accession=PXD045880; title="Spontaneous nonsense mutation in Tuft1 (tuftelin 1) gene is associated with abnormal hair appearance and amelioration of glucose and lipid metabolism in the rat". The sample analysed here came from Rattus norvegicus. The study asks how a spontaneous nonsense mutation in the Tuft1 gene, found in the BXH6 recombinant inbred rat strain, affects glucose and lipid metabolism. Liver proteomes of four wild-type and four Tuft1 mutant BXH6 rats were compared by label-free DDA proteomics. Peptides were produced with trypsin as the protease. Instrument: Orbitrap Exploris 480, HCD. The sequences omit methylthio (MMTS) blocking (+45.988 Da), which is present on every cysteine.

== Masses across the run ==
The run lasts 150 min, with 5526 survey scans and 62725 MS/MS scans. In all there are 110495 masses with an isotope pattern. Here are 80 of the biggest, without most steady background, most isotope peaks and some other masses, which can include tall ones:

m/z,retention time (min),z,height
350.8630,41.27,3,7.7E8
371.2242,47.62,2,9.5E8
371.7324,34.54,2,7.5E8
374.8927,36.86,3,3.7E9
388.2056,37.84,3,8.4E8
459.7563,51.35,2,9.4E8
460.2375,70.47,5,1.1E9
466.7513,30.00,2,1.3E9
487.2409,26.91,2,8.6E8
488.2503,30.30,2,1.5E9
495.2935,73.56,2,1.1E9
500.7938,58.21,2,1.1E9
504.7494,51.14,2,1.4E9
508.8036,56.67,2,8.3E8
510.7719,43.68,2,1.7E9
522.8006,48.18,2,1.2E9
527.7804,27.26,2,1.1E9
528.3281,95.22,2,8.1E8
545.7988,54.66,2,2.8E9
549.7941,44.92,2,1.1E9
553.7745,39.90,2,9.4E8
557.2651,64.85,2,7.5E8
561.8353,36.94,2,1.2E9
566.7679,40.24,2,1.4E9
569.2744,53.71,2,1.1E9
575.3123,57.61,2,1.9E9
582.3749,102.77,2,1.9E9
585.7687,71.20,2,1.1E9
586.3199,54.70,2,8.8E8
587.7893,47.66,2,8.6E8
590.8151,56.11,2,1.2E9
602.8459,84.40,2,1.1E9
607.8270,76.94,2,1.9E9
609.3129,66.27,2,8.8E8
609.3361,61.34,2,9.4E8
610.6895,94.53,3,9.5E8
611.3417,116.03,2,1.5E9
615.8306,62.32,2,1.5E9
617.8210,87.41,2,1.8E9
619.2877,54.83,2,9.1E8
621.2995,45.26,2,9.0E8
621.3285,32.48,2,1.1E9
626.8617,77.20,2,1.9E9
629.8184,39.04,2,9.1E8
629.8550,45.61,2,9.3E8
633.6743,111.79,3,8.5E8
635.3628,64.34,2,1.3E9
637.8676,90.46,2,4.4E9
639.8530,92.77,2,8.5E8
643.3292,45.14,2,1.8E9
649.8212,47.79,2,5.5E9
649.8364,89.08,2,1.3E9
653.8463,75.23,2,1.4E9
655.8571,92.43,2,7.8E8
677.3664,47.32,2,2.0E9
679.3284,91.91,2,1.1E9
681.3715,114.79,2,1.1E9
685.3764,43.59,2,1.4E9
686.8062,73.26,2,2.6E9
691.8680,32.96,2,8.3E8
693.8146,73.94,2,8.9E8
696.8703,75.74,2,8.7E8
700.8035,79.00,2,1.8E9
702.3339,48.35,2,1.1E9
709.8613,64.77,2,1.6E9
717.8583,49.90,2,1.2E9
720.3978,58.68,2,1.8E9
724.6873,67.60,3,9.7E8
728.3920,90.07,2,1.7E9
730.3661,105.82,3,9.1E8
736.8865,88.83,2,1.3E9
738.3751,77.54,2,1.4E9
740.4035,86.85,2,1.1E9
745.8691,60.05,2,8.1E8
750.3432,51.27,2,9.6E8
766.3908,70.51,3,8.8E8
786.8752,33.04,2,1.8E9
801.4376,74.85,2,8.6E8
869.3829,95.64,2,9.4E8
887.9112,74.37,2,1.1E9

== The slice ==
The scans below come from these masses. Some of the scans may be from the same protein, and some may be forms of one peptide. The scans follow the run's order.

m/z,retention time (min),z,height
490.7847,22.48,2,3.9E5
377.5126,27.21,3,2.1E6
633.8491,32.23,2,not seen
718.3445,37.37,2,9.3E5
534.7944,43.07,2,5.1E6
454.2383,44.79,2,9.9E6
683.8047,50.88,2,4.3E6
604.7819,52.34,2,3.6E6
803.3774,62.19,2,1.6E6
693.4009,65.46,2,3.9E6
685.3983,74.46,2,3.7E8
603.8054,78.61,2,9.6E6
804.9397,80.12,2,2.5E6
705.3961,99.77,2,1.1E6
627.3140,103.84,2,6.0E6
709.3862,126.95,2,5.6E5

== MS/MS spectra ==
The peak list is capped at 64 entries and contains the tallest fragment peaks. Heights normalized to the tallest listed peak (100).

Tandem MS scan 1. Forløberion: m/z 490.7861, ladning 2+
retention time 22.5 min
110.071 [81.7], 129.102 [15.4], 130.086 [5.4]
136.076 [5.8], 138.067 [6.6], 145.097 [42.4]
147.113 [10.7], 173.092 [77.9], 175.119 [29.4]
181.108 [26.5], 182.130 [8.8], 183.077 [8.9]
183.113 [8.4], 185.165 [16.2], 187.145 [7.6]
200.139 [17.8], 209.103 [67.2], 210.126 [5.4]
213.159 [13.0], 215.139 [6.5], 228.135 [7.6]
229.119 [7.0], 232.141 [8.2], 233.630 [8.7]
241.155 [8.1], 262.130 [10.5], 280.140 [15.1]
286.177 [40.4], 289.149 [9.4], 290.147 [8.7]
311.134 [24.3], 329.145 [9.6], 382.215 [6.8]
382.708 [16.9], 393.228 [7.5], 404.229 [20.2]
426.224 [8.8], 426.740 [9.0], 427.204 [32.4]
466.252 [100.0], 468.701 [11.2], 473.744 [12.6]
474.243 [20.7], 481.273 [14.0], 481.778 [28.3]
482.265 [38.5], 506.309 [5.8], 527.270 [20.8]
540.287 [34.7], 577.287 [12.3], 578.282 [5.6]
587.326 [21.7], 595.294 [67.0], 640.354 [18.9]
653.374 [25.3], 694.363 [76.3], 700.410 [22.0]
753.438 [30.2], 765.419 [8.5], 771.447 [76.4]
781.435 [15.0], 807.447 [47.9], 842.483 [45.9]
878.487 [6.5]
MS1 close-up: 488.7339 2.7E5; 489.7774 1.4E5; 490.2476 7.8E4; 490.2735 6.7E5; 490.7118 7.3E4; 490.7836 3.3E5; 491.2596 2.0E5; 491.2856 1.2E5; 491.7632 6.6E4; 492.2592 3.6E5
Candidates, best first:
1. QVLLTHNR (prob. 75%)
Source protein: NEDD4-like E3 ubiquitin-protein ligase WWP1 (Wwp1, F7FIK1), if the peptide is right
Explained peaks: immonium H (110.071) | y6 (753.438) | y1 (175.119) | parent-H2O++ (481.778) | y4 (527.270) | y5 (640.354) | a2 (200.139) | y3 (426.224) | b2 (228.135) | b2-H2O (210.126)

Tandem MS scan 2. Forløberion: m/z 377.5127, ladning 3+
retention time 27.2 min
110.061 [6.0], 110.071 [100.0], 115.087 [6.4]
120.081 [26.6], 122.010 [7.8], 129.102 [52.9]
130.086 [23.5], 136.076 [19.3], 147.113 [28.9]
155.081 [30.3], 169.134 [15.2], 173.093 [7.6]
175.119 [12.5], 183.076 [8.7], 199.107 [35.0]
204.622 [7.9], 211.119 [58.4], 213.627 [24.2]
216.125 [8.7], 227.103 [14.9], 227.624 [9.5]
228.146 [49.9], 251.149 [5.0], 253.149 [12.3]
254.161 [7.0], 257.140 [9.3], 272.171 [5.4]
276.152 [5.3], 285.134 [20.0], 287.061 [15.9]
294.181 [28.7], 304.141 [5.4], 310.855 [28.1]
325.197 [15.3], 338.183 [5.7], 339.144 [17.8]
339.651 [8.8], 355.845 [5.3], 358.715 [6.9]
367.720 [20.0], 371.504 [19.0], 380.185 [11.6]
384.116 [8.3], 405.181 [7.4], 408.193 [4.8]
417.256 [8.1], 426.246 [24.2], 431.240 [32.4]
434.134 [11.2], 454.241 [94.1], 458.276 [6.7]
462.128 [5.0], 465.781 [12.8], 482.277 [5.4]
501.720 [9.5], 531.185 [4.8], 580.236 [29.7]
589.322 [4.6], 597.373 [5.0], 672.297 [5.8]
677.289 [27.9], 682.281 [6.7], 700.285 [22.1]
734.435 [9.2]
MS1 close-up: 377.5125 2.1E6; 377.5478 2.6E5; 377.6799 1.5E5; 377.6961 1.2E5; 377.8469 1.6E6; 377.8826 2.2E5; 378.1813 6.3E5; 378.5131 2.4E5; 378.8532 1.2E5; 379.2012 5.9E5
Candidates, best first:
1. ARPEPCHFK (prob. 99%)
Source protein: Plasma kallikrein (Klkb1, P14272)
Explained peaks: immonium H (110.071) | b4 (454.241) | b2-NH3 (211.119) | y1-H2O (129.102) | b2 (228.146) | int. PE-CO (199.107) | y3 (431.240) | y4 (580.236) | y1 (147.113) | y2 (294.181) | y5 (677.289) | immonium F (120.081) | a4 (426.246) | y1-NH3 (130.086) | b6 (700.285) | int. HF (285.134) | parent-H2O+++ (371.504) | y5++ (339.144) | int. CH (287.061) | b3 (325.197) | int. PE (227.103) | int. CHF (434.134) | b4++ (227.624) | int. HF-CO (257.140) | y3++ (216.125) | int. PCH (384.116) | int. RP (254.161) | b6-H2O (682.281) | a6 (672.297) | b5++ (276.152) | int. PCHF (531.185)

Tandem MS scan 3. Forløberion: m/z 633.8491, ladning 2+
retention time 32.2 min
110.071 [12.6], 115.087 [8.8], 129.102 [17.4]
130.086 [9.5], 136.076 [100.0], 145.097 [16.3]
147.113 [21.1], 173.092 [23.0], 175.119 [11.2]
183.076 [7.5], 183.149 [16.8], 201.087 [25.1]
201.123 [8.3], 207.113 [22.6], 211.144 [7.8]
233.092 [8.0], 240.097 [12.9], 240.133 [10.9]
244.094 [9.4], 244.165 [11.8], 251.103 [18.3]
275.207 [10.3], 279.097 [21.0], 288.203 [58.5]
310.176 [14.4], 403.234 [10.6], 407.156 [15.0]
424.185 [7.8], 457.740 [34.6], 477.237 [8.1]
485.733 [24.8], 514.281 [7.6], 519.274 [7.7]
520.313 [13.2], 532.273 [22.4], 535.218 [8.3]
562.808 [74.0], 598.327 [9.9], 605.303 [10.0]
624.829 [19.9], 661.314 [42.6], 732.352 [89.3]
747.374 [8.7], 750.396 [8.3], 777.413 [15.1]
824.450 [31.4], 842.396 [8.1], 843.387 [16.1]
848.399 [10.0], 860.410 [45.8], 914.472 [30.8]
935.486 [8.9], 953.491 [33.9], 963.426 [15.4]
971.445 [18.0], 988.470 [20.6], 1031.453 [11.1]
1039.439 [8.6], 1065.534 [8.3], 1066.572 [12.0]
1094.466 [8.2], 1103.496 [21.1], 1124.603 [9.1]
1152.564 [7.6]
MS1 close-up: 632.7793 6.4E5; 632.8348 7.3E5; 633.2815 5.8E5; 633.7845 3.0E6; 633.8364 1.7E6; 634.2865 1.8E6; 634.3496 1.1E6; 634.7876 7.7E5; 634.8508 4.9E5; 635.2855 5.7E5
Candidates, best first:
1. AAPIHEQPLYK (prob. 99%)
Source protein: Large ribosomal subunit protein mL37 (Mrpl37, Q6AXT0)
Explained peaks: immonium Y (136.076) | y9++ (562.808) | y7++ (457.740) | y7 (914.472) | y1 (147.113) | y1-H2O (129.102) | y6 (777.413) | y2 (310.176) | y4 (520.313) | immonium H (110.071) | b3 (240.133) | int. PIHEQ (605.303) | y10++ (598.327) | y1-NH3 (130.086) | y9 (1124.603) | a2 (115.087) | b7 (747.374) | y8++ (514.281)
Likely also present: YDQQAEEDLR (2+), giving y1 (175.119) | b2 (279.097) | y2 (288.203) | b3 (407.156) | y4 (532.273) | b4 (535.218) | y5 (661.314) | y6 (732.352) | y7 (860.410) | y8 (988.470) | y9 (1103.496)

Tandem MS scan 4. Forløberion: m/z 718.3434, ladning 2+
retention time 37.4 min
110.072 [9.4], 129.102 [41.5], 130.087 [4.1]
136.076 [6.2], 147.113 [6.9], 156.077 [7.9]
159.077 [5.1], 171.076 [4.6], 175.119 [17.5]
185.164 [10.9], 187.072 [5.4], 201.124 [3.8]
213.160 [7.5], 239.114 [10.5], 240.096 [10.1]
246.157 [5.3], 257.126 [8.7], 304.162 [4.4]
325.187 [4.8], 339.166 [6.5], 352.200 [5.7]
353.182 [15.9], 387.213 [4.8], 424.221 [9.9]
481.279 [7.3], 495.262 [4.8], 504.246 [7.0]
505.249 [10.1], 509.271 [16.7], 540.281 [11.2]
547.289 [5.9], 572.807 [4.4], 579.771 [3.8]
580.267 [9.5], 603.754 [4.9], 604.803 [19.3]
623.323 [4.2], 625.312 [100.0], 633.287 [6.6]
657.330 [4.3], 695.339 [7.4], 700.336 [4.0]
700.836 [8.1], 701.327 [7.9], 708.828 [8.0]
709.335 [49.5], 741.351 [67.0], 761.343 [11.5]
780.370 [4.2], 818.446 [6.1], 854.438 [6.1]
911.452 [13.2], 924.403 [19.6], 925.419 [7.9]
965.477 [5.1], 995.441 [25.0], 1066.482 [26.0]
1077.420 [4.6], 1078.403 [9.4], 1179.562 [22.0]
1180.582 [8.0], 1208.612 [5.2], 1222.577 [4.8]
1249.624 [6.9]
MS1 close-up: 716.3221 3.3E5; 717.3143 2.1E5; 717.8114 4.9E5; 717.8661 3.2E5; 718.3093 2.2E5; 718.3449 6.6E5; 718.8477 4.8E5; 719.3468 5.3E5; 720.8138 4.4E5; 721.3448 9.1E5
Candidates, best first:
1. QQLAAYQEEAER (prob. 99%)
Source protein: Homer protein homolog 1 (Homer1, Q9Z214)
Explained peaks: parent-H2O++ (709.335) | y9 (1066.482) | y8 (995.441) | y10 (1179.562) | y7 (924.403) | y1 (175.119) | b3-NH3 (353.182) | y6 (761.343) | b2-H2O (239.114) | b2-NH3 (240.096) | b4-NH3 (424.221) | b2 (257.126) | y4 (504.246) | y5 (633.287) | immonium Y (136.076) | b3-H2O (352.200) | b5-NH3 (495.262) | y2 (304.162) | b6-H2O (657.330)

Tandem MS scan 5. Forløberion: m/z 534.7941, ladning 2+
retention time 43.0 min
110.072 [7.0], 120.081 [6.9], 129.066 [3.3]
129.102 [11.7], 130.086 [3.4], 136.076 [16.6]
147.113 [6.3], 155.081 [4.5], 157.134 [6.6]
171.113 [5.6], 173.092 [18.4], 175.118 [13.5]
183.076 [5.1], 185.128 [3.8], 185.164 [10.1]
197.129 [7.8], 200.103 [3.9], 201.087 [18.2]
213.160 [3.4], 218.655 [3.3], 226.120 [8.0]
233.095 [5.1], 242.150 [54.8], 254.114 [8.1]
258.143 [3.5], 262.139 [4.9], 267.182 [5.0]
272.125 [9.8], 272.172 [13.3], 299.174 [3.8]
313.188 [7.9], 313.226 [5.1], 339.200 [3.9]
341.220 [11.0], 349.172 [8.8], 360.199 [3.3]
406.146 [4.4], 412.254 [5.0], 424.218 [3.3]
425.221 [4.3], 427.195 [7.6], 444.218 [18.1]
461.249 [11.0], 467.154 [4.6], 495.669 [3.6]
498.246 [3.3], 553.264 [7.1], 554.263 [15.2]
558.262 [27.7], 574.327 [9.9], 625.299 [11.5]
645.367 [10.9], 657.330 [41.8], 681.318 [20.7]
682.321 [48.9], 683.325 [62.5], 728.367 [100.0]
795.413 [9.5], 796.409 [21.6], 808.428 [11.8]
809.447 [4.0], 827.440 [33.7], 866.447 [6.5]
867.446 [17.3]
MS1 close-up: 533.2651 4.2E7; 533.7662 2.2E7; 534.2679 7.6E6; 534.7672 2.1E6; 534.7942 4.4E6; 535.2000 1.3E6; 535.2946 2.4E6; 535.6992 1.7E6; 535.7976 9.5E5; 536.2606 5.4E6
Candidates, best first:
1. GALVAVNPGDR (prob. 99%)
Source protein: Thiopurine S-methyltransferase (Tpmt, Q9Z0T0)
Explained peaks: y7 (728.367) | b3 (242.150) | y6 (657.330) | y8 (827.440) | y5 (558.262) | y4 (444.218) | y1 (175.118) | b4 (341.220) | y4-NH3 (427.195) | b5 (412.254) | b2 (129.066)
Likely also present: EAALGAGFSDK (2+), giving y1 (147.113) | b2 (201.087) | y2 (262.139) | b3 (272.125) | y3 (349.172) | y5 (553.264) | y7 (681.318)

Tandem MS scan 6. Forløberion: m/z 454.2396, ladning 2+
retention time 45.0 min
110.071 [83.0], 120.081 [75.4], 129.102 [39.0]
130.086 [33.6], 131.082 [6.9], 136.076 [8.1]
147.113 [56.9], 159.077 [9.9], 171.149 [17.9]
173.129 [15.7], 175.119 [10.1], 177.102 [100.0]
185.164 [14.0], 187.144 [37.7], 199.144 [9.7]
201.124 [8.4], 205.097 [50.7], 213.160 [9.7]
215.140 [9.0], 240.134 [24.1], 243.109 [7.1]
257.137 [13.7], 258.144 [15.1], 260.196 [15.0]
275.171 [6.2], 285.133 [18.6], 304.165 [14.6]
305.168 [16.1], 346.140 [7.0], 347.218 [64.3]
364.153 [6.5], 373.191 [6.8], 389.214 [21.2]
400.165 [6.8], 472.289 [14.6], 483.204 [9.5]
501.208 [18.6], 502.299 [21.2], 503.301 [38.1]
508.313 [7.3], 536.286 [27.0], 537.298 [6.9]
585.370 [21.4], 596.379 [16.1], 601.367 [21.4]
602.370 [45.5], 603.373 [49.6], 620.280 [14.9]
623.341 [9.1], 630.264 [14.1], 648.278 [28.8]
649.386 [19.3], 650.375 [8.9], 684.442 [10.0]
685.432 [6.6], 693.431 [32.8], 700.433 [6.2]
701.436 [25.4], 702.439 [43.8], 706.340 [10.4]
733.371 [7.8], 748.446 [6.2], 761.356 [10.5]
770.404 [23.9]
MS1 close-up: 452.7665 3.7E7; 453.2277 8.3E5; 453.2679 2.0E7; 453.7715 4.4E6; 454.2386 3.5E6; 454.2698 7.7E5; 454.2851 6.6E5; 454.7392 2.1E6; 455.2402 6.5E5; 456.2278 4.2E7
Candidates, best first:
1. HFDTFLK (prob. 99%)
Source protein: Thiopurine S-methyltransferase (Tpmt, Q9Z0T0)
Explained peaks: immonium H (110.071) | immonium F (120.081) | y1 (147.113) | y1-H2O (129.102) | y1-NH3 (130.086) | b5 (648.278) | y6 (770.404) | b4 (501.208) | b2 (285.133) | y2 (260.196) | a5 (620.280) | b5-H2O (630.264) | a2 (257.137) | b6 (761.356) | b4-H2O (483.204) | y5 (623.341) | a6 (733.371) | y4 (508.313) | int. FDT-H2O (346.140) | b3 (400.165) | int. FDT (364.153)

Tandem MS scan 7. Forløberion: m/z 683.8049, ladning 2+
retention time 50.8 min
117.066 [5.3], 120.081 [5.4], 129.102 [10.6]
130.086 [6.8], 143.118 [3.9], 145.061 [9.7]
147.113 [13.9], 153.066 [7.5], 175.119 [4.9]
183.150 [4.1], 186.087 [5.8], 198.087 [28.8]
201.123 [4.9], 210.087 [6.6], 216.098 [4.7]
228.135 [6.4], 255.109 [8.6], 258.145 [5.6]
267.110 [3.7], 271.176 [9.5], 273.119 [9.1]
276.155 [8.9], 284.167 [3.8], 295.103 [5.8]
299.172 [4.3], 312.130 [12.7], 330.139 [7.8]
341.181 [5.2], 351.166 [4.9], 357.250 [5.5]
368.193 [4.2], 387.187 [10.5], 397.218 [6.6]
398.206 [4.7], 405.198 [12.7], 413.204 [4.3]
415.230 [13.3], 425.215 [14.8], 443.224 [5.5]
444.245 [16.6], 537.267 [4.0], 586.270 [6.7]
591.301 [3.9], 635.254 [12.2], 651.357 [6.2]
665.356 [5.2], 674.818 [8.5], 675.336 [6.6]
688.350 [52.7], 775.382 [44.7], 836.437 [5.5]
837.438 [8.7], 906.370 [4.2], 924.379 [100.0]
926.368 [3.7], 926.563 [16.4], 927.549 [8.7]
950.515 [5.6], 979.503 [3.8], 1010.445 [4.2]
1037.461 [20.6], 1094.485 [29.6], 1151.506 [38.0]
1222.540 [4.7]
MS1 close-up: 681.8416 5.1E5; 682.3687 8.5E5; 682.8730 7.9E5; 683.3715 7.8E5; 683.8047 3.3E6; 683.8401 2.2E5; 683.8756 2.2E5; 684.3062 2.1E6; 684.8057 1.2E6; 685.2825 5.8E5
Candidates, best first:
1. GSAGGLCSPSVEEK (prob. 99%)
Source protein: Bri3 binding protein (Bri3bp, Q5U3Z5)
Explained peaks: y8 (924.379) | y6 (688.350) | y7 (775.382) | y11 (1151.506) | y10 (1094.485) | b3-H2O (198.087) | y9 (1037.461) | b6-H2O (425.215) | y1 (147.113) | a6 (415.230) | b5-H2O (312.130) | y3 (405.198) | y1-H2O (129.102) | y3-H2O (387.187) | b2 (145.061) | b4 (273.119) | y2 (276.155) | b4-H2O (255.109) | b5 (330.139) | y1-NH3 (130.086) | int. GGL (228.135) | int. AGG (186.087) | y2-H2O (258.145) | b6 (443.224) | a2 (117.066) | y12 (1222.540) | b3 (216.098) | int. PSVE (413.204) | int. AGGL (299.172) | y8-H2O (906.370) | y5 (591.301)

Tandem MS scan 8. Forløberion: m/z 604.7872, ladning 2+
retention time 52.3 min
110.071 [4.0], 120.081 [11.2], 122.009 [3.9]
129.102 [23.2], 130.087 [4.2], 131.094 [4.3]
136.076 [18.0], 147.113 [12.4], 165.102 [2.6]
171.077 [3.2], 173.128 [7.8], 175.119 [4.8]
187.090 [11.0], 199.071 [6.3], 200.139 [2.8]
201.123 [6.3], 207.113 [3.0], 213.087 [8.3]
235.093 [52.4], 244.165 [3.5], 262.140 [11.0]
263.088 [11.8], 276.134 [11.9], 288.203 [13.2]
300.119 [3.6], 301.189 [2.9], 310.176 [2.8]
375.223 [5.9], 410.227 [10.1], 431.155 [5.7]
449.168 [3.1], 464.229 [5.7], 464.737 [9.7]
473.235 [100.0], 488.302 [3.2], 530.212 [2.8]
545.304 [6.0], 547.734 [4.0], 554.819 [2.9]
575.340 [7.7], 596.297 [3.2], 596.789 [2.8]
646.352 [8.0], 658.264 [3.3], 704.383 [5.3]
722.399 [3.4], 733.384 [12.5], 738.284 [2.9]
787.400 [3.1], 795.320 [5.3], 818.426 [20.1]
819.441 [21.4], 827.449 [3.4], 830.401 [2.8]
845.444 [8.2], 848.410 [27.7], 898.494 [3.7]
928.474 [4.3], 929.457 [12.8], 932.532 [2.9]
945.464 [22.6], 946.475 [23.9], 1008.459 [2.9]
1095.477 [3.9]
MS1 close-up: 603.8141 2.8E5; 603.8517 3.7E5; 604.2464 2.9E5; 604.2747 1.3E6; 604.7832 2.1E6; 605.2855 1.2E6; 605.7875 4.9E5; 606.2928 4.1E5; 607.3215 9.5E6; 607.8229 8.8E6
Candidates, best first:
1. CLQNESLIDK (prob. 99%)
Source protein: Protein transport protein sec16 (Sec16a, A0A8I5ZTA3)
Explained peaks: a2 (235.093) | y8 (946.475) | y1-H2O (129.102) | y7 (818.426) | y8-NH3 (929.457) | y1 (147.113) | b2 (263.088) | y2 (262.140) | y8-H2O++ (464.737) | y5 (575.340) | y3 (375.223) | y6 (704.383) | y8-H2O (928.474) | y1-NH3 (130.087) | a1 (122.009)

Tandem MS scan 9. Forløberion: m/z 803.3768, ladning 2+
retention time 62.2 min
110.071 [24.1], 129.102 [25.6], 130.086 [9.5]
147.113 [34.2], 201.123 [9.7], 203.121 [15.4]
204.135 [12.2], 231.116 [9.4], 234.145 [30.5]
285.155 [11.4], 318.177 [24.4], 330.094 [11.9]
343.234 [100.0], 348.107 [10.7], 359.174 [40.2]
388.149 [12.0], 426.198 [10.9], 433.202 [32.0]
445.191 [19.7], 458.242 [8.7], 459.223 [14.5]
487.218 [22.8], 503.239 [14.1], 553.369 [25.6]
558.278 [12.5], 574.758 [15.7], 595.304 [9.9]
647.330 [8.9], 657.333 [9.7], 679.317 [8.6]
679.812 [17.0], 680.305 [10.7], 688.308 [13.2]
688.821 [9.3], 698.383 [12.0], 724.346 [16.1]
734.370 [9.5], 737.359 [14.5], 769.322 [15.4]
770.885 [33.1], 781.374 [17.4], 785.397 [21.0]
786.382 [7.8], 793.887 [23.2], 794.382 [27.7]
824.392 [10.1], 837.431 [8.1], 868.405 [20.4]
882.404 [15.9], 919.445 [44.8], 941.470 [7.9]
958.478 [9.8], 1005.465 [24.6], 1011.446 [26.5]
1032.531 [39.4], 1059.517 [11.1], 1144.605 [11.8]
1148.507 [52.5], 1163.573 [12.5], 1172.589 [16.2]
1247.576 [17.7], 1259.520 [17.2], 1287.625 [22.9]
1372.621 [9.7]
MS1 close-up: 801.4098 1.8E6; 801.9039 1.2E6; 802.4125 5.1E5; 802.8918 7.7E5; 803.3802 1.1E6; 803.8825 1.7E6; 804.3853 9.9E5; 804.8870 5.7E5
Candidates, best first:
1. MVQVHELSCEGISK (prob. 99%)
Source protein: Protein transport protein SEC23 (Sec23b, A0A8I5ZKS5)
Explained peaks: y10 (1148.507) | b3 (359.174) | y1 (147.113) | y2 (234.145) | y9 (1011.446) | y1-H2O (129.102) | immonium H (110.071) | y11 (1247.576) | b11 (1259.520) | y12-NH3++ (679.812) | b6 (724.346) | y8 (882.404) | y10++ (574.758) | a2 (203.121) | y7 (769.322) | b5 (595.304) | y1-NH3 (130.086) | b2 (231.116) | b4 (458.242) | y12-H2O++ (679.317) | b7 (837.431)

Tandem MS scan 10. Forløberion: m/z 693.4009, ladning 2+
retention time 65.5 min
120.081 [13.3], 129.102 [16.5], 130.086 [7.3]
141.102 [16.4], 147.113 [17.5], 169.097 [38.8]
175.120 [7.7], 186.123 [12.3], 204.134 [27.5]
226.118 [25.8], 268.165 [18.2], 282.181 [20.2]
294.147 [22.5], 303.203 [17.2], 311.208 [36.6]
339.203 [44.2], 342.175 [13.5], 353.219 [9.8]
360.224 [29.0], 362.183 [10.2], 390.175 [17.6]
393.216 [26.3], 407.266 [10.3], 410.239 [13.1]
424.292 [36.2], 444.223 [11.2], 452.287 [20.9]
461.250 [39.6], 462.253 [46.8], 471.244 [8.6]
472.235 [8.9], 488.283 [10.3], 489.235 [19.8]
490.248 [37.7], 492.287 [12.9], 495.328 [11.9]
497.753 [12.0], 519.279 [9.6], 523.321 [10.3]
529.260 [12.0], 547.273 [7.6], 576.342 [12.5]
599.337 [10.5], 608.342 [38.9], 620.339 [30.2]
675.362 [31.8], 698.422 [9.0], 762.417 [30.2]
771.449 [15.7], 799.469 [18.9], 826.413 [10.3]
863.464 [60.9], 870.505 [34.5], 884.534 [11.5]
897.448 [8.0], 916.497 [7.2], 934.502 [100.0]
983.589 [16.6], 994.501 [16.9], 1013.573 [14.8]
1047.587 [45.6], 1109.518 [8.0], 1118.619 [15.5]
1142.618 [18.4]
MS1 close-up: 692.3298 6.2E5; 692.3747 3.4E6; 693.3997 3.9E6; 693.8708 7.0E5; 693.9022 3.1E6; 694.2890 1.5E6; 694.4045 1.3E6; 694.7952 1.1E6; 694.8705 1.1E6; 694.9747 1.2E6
Candidates, best first:
1. LGPALATGNVVVM[+15.9949]K (prob. 99%)
Source protein: Aldehyde dehydrogenase, mitochondrial (Aldh2, P11884)
Explained peaks: y9 (934.502) | y8 (863.464) | y10 (1047.587) | b4 (339.203) | y12++ (608.342) | a4 (311.208) | a5 (424.292) | y9-CH4SO (870.505) | y7 (762.417) | y3 (393.216) | int. GPA (226.118) | y2 (294.147) | b5 (452.287) | int. PAL (282.181) | y8-CH4SO (799.469) | b3 (268.165) | y1 (147.113) | y10-CH4SO (983.589) | y1-H2O (129.102) | y11 (1118.619) | y4 (492.287) | y12-CH4SO++ (576.342) | a6 (495.328) | y12-H2O++ (599.337) | b6 (523.321) | int. PALA (353.219) | y7-CH4SO (698.422) | y1-NH3 (130.086) | y9-H2O (916.497)

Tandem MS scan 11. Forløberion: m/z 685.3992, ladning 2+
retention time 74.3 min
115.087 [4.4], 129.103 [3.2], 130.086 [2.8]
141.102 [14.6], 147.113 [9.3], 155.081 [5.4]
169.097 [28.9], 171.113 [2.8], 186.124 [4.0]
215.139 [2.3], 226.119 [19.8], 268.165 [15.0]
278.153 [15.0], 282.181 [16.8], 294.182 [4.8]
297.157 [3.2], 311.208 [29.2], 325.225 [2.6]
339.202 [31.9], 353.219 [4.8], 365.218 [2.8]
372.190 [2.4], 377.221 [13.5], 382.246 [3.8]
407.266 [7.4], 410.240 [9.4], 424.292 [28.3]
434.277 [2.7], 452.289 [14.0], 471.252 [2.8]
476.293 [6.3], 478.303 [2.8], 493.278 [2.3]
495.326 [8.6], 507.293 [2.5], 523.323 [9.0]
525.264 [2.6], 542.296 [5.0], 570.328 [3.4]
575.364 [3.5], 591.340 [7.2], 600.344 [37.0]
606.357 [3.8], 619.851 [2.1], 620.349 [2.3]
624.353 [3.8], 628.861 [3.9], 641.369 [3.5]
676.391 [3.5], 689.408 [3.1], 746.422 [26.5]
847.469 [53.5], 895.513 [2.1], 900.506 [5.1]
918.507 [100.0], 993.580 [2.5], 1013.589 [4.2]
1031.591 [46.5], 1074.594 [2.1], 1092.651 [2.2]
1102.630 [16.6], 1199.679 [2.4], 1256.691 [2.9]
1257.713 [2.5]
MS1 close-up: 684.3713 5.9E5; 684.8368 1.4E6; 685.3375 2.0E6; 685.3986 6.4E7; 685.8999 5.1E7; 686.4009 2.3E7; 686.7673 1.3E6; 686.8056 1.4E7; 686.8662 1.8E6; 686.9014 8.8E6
Compared with scan 10, this peptide measures about 16.00 Da lighter. The peaks in common include scan 10's b3, b4, b5, b6 and y1. Moved by the same mass: scan 10's y3 to 377.221, y4 to 476.293, y7 to 746.422, y8 to 847.469, y9 to 918.507.
Candidates, best first:
1. LGPALATGNVVVMK (prob. 99%)
Source protein: Aldehyde dehydrogenase, mitochondrial (Aldh2, P11884)
Explained peaks: y9 (918.507) | y8 (847.469) | y10 (1031.591) | y12++ (600.344) | b4 (339.202) | a4 (311.208) | int. PA (169.097) | a5 (424.292) | y7 (746.422) | int. GPA (226.119) | int. PAL (282.181) | y11 (1102.630) | b3 (268.165) | y2 (278.153) | int. PA-CO (141.102) | b5 (452.289) | y3 (377.221) | y1 (147.113) | b6 (523.323) | a6 (495.326) | y12-H2O++ (591.340) | y4 (476.293) | int. GP (155.081) | int. PALA (353.219) | y10-H2O (1013.589) | y13++ (628.861) | b7-H2O (606.357) | parent-H2O++ (676.391) | y5 (575.364) | y1-H2O (129.103) | y6 (689.408) | y13 (1256.691) | y1-NH3 (130.086) | b2 (171.113) | b5-H2O (434.277) | b11 (993.580) | y10-H2O++ (507.293) | int. TGNV (372.190) | y12 (1199.679) | y13-H2O++ M+1 (620.349) | b12 (1092.651) | y13-H2O++ (619.851)

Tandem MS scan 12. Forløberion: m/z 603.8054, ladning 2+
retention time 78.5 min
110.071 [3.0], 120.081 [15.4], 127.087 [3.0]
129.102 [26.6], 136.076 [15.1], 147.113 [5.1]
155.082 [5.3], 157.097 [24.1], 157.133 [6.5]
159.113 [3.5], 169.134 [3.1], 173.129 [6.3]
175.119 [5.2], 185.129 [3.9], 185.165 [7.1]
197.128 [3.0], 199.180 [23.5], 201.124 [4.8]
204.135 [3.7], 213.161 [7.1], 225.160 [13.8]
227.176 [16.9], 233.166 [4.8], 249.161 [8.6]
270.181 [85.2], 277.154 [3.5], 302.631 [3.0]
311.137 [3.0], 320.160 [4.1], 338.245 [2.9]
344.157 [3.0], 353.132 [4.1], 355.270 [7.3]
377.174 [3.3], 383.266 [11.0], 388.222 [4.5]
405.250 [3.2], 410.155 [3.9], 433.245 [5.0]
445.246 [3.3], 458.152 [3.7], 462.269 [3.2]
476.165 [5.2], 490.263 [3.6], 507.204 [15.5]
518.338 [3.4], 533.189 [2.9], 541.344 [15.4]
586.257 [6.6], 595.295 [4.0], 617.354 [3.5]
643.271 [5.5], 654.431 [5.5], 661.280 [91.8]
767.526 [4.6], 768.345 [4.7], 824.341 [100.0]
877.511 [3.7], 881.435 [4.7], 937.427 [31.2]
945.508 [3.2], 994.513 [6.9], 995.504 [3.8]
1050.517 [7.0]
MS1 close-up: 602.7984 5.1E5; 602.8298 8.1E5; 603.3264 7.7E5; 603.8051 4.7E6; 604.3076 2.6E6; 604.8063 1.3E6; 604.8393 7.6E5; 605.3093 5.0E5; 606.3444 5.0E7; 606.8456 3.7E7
Candidates, best first:
1. GVLLYGPPGCGK (prob. 99%)
Source protein: Outer mitochondrial transmembrane helix translocase (Atad1, Q505J9)
Explained peaks: y8 (824.341) | y7 (661.280) | b3 (270.181) | y9 (937.427) | a2 (129.102) | b2 (157.097) | int. LL-CO (199.180) | int. LL (227.176) | y5 (507.204) | immonium Y (136.076) | b4 (383.266) | int. LY-CO (249.161) | a4 (355.270) | int. VL (213.161) | int. VL-CO (185.165) | y10 (1050.517) | int. GP (155.082) | y1 (147.113) | y3 (353.132) | parent-NH3++ (595.295) | y4 (410.155) | y2 (204.135) | int. PPGCG (458.152) | int. LY (277.154) | int. GP-CO (127.087) | y6++ (302.631)

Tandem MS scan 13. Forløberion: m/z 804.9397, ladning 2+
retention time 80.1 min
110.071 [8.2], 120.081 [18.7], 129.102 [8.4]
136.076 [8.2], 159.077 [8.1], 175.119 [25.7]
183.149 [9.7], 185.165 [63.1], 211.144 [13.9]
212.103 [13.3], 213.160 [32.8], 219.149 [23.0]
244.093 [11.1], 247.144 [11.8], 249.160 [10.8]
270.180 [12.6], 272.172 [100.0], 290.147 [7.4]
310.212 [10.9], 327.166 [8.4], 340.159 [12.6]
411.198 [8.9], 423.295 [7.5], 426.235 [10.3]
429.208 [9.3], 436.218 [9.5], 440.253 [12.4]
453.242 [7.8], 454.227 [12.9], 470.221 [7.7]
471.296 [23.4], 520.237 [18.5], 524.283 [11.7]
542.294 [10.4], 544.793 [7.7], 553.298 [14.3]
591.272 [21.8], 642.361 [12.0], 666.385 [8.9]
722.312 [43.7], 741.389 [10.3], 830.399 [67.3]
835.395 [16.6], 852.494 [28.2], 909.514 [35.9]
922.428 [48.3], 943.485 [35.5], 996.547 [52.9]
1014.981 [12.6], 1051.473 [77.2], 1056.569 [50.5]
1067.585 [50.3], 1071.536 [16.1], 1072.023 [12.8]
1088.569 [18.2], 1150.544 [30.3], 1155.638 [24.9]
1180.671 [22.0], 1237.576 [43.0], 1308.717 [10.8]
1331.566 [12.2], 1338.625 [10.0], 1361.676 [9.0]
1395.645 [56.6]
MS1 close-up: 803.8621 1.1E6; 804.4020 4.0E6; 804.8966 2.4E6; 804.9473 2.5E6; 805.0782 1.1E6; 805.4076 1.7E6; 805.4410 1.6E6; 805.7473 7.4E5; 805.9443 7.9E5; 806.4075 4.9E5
Candidates, best first:
1. ENPLVILPAQETER (prob. 90%)
Source protein: Chaperone Ric-8A (Ric8a, Q80ZG1)
Explained peaks: y7 (830.399) | y9 (1056.569) | y8 (943.485) | y1 (175.119) | y10 (1155.638) | b5 (553.298) | b4 (454.227) | b2 (244.093) | a4 (426.235) | b4-H2O (436.218) | b6 (666.385)

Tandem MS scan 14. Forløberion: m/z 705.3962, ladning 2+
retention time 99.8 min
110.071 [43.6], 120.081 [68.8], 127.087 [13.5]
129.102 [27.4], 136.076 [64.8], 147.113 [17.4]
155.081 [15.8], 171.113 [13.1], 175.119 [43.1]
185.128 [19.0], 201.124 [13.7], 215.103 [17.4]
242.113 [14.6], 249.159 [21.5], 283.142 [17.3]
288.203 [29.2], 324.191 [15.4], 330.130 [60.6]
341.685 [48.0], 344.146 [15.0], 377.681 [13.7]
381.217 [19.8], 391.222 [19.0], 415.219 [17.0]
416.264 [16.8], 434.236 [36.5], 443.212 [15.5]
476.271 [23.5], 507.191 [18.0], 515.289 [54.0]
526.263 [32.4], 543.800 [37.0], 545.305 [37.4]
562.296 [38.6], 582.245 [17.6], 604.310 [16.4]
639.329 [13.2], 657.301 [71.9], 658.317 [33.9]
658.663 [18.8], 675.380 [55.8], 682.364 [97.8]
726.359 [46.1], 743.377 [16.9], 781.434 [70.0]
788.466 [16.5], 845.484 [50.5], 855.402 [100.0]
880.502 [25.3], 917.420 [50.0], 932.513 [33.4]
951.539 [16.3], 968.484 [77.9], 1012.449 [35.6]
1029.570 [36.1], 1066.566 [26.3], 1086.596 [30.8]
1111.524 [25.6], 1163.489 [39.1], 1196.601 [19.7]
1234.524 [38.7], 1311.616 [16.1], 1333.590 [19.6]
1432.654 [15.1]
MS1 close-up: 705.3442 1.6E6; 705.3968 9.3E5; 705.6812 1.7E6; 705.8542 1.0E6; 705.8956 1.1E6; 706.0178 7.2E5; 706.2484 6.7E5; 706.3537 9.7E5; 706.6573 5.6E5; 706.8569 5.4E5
Candidates, best first:
1. [-17.0265]-QVIGPSGLLQGTTR (prob. 99%)
Source protein: ATP-binding cassette sub-family C member 6 (Abcc6, O88269)
Explained peaks: y6 (675.380) | y10++ (515.289) | y8 (845.484) | y1 (175.119) | y5 (562.296) | y11++ (543.800) | y4 (434.236) | y10 (1029.570) | y9 (932.513) | y11 (1086.596) | b4 (381.217) | y7 (788.466) | b7-H2O (604.310) | b3 (324.191) | int. GPS (242.113)

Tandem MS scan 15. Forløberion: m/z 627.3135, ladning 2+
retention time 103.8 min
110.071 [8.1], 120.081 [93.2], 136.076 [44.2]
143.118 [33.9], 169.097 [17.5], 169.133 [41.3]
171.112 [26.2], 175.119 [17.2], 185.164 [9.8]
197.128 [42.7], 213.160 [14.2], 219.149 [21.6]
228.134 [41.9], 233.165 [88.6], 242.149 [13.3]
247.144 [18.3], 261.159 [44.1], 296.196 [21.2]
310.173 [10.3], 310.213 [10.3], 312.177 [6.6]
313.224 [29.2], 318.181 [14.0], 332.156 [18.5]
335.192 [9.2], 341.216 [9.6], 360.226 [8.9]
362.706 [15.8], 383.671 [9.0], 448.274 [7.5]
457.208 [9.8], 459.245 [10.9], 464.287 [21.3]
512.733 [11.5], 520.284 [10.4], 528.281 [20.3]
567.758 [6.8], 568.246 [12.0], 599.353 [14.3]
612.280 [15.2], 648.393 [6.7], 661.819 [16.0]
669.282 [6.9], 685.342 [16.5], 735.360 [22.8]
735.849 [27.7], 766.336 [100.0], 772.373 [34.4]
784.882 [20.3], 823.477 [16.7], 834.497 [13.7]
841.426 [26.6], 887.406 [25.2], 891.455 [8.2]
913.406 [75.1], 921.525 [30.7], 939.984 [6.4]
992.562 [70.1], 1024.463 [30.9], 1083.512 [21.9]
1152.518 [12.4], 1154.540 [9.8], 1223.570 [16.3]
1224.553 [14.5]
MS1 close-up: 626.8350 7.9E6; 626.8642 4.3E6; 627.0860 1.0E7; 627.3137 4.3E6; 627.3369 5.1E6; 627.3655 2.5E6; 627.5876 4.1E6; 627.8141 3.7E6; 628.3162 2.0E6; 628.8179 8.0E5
Candidates, best first:
1. VAGIFPCPTFR (prob. 99%)
Source protein: CLPTM1 regulator of GABA type A receptor forward trafficking (Clptm1, A0ABK0M049)
Explained peaks: y6 (766.336) | immonium F (120.081) | y7 (913.406) | b3 (228.134) | a2 (143.118) | a4 (313.224) | b2 (171.112) | y9 (1083.512) | y1 (175.119) | int. GIF (318.181) | int. AGI (242.149) | y4 (520.284) | y7++ (457.208) | y10 (1154.540) | b4 (341.216) | y6++ (383.671) | y5 (669.282)
Likely also present: FLASVSTVLTSK (2+), giving b2 (261.159) | y3 (335.192) | y4 (448.274) | y6 (648.393) | y9 (921.525) | y10 (992.562)

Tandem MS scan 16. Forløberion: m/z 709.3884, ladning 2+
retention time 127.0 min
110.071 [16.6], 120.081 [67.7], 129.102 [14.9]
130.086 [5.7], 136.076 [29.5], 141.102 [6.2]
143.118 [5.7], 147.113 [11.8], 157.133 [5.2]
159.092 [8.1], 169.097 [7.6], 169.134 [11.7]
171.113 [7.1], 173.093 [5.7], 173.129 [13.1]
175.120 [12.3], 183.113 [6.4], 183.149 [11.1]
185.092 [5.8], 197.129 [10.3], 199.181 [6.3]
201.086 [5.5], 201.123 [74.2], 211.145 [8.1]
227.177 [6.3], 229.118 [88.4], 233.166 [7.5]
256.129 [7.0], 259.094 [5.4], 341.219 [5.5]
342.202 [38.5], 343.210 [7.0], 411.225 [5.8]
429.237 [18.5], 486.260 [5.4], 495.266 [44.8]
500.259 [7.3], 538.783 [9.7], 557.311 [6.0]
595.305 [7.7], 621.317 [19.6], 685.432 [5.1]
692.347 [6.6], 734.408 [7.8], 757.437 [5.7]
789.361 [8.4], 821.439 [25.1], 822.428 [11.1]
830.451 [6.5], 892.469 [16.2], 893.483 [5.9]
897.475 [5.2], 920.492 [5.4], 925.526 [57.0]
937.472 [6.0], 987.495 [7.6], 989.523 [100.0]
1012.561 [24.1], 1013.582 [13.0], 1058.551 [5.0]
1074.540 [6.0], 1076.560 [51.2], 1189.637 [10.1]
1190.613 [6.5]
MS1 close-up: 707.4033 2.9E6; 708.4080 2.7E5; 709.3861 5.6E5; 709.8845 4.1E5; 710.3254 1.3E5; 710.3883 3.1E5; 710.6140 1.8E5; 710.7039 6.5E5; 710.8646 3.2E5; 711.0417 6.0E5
Candidates, best first:
1. DLLSPASIWLM[+15.9949]R (prob. 90%)
Source protein: UDP-glucuronosyltransferase 1A1 (Ugt1a1, Q64550)
Explained peaks: y8 (989.523) | b2 (229.118) | a2 (201.123) | y8-CH4SO (925.526) | y9 (1076.560) | y8++ (495.266) | b3 (342.202) | y6 (821.439) | y9-CH4SO (1012.561) | y4 (621.317) | b4 (429.237) | y7 (892.469) | y1 (175.120) | y10 (1189.637) | y9++ (538.783) | immonium W (159.092) | y5 (734.408) | int. PA (169.097) | int. SPA (256.129) | int. LL-CO (199.181) | int. LL (227.177) | int. PA-CO (141.102) | y6++ (411.225) | int. SP (185.092) | y6-CH4SO (757.437) | y8-H2O++ (486.260) | y9-H2O (1058.551)

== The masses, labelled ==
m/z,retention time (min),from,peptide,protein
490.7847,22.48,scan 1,QVLLTHNR (uncertain),"Wwp1, if the peptide is right"
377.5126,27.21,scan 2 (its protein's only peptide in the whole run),ARPEPCHFK,Klkb1 (rests on one peptide)
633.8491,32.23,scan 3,AAPIHEQPLYK,Mrpl37
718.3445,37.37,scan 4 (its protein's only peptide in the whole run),QQLAAYQEEAER,Homer1 (rests on one peptide)
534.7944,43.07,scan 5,GALVAVNPGDR,Tpmt
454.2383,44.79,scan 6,HFDTFLK,Tpmt
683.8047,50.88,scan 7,GSAGGLCSPSVEEK,Bri3bp
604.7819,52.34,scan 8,CLQNESLIDK,Sec16a
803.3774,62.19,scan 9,MVQVHELSCEGISK,Sec23b
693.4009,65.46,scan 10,LGPALATGNVVVM[+15.9949]K,Aldh2
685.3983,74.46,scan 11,LGPALATGNVVVMK,Aldh2
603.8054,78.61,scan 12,GVLLYGPPGCGK,Atad1
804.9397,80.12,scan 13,ENPLVILPAQETER,Ric8a
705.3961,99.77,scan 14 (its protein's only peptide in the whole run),[-17.0265]-QVIGPSGLLQGTTR,Abcc6 (rests on one peptide)
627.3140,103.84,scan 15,VAGIFPCPTFR,Clptm1
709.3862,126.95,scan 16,DLLSPASIWLM[+15.9949]R,Ugt1a1

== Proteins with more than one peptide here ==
- Scans 5 and 6: 2 peptides of Thiopurine S-methyltransferase (Tpmt, Q9Z0T0). These scans cover residues 47-53 and 148-158 of its 240 residues.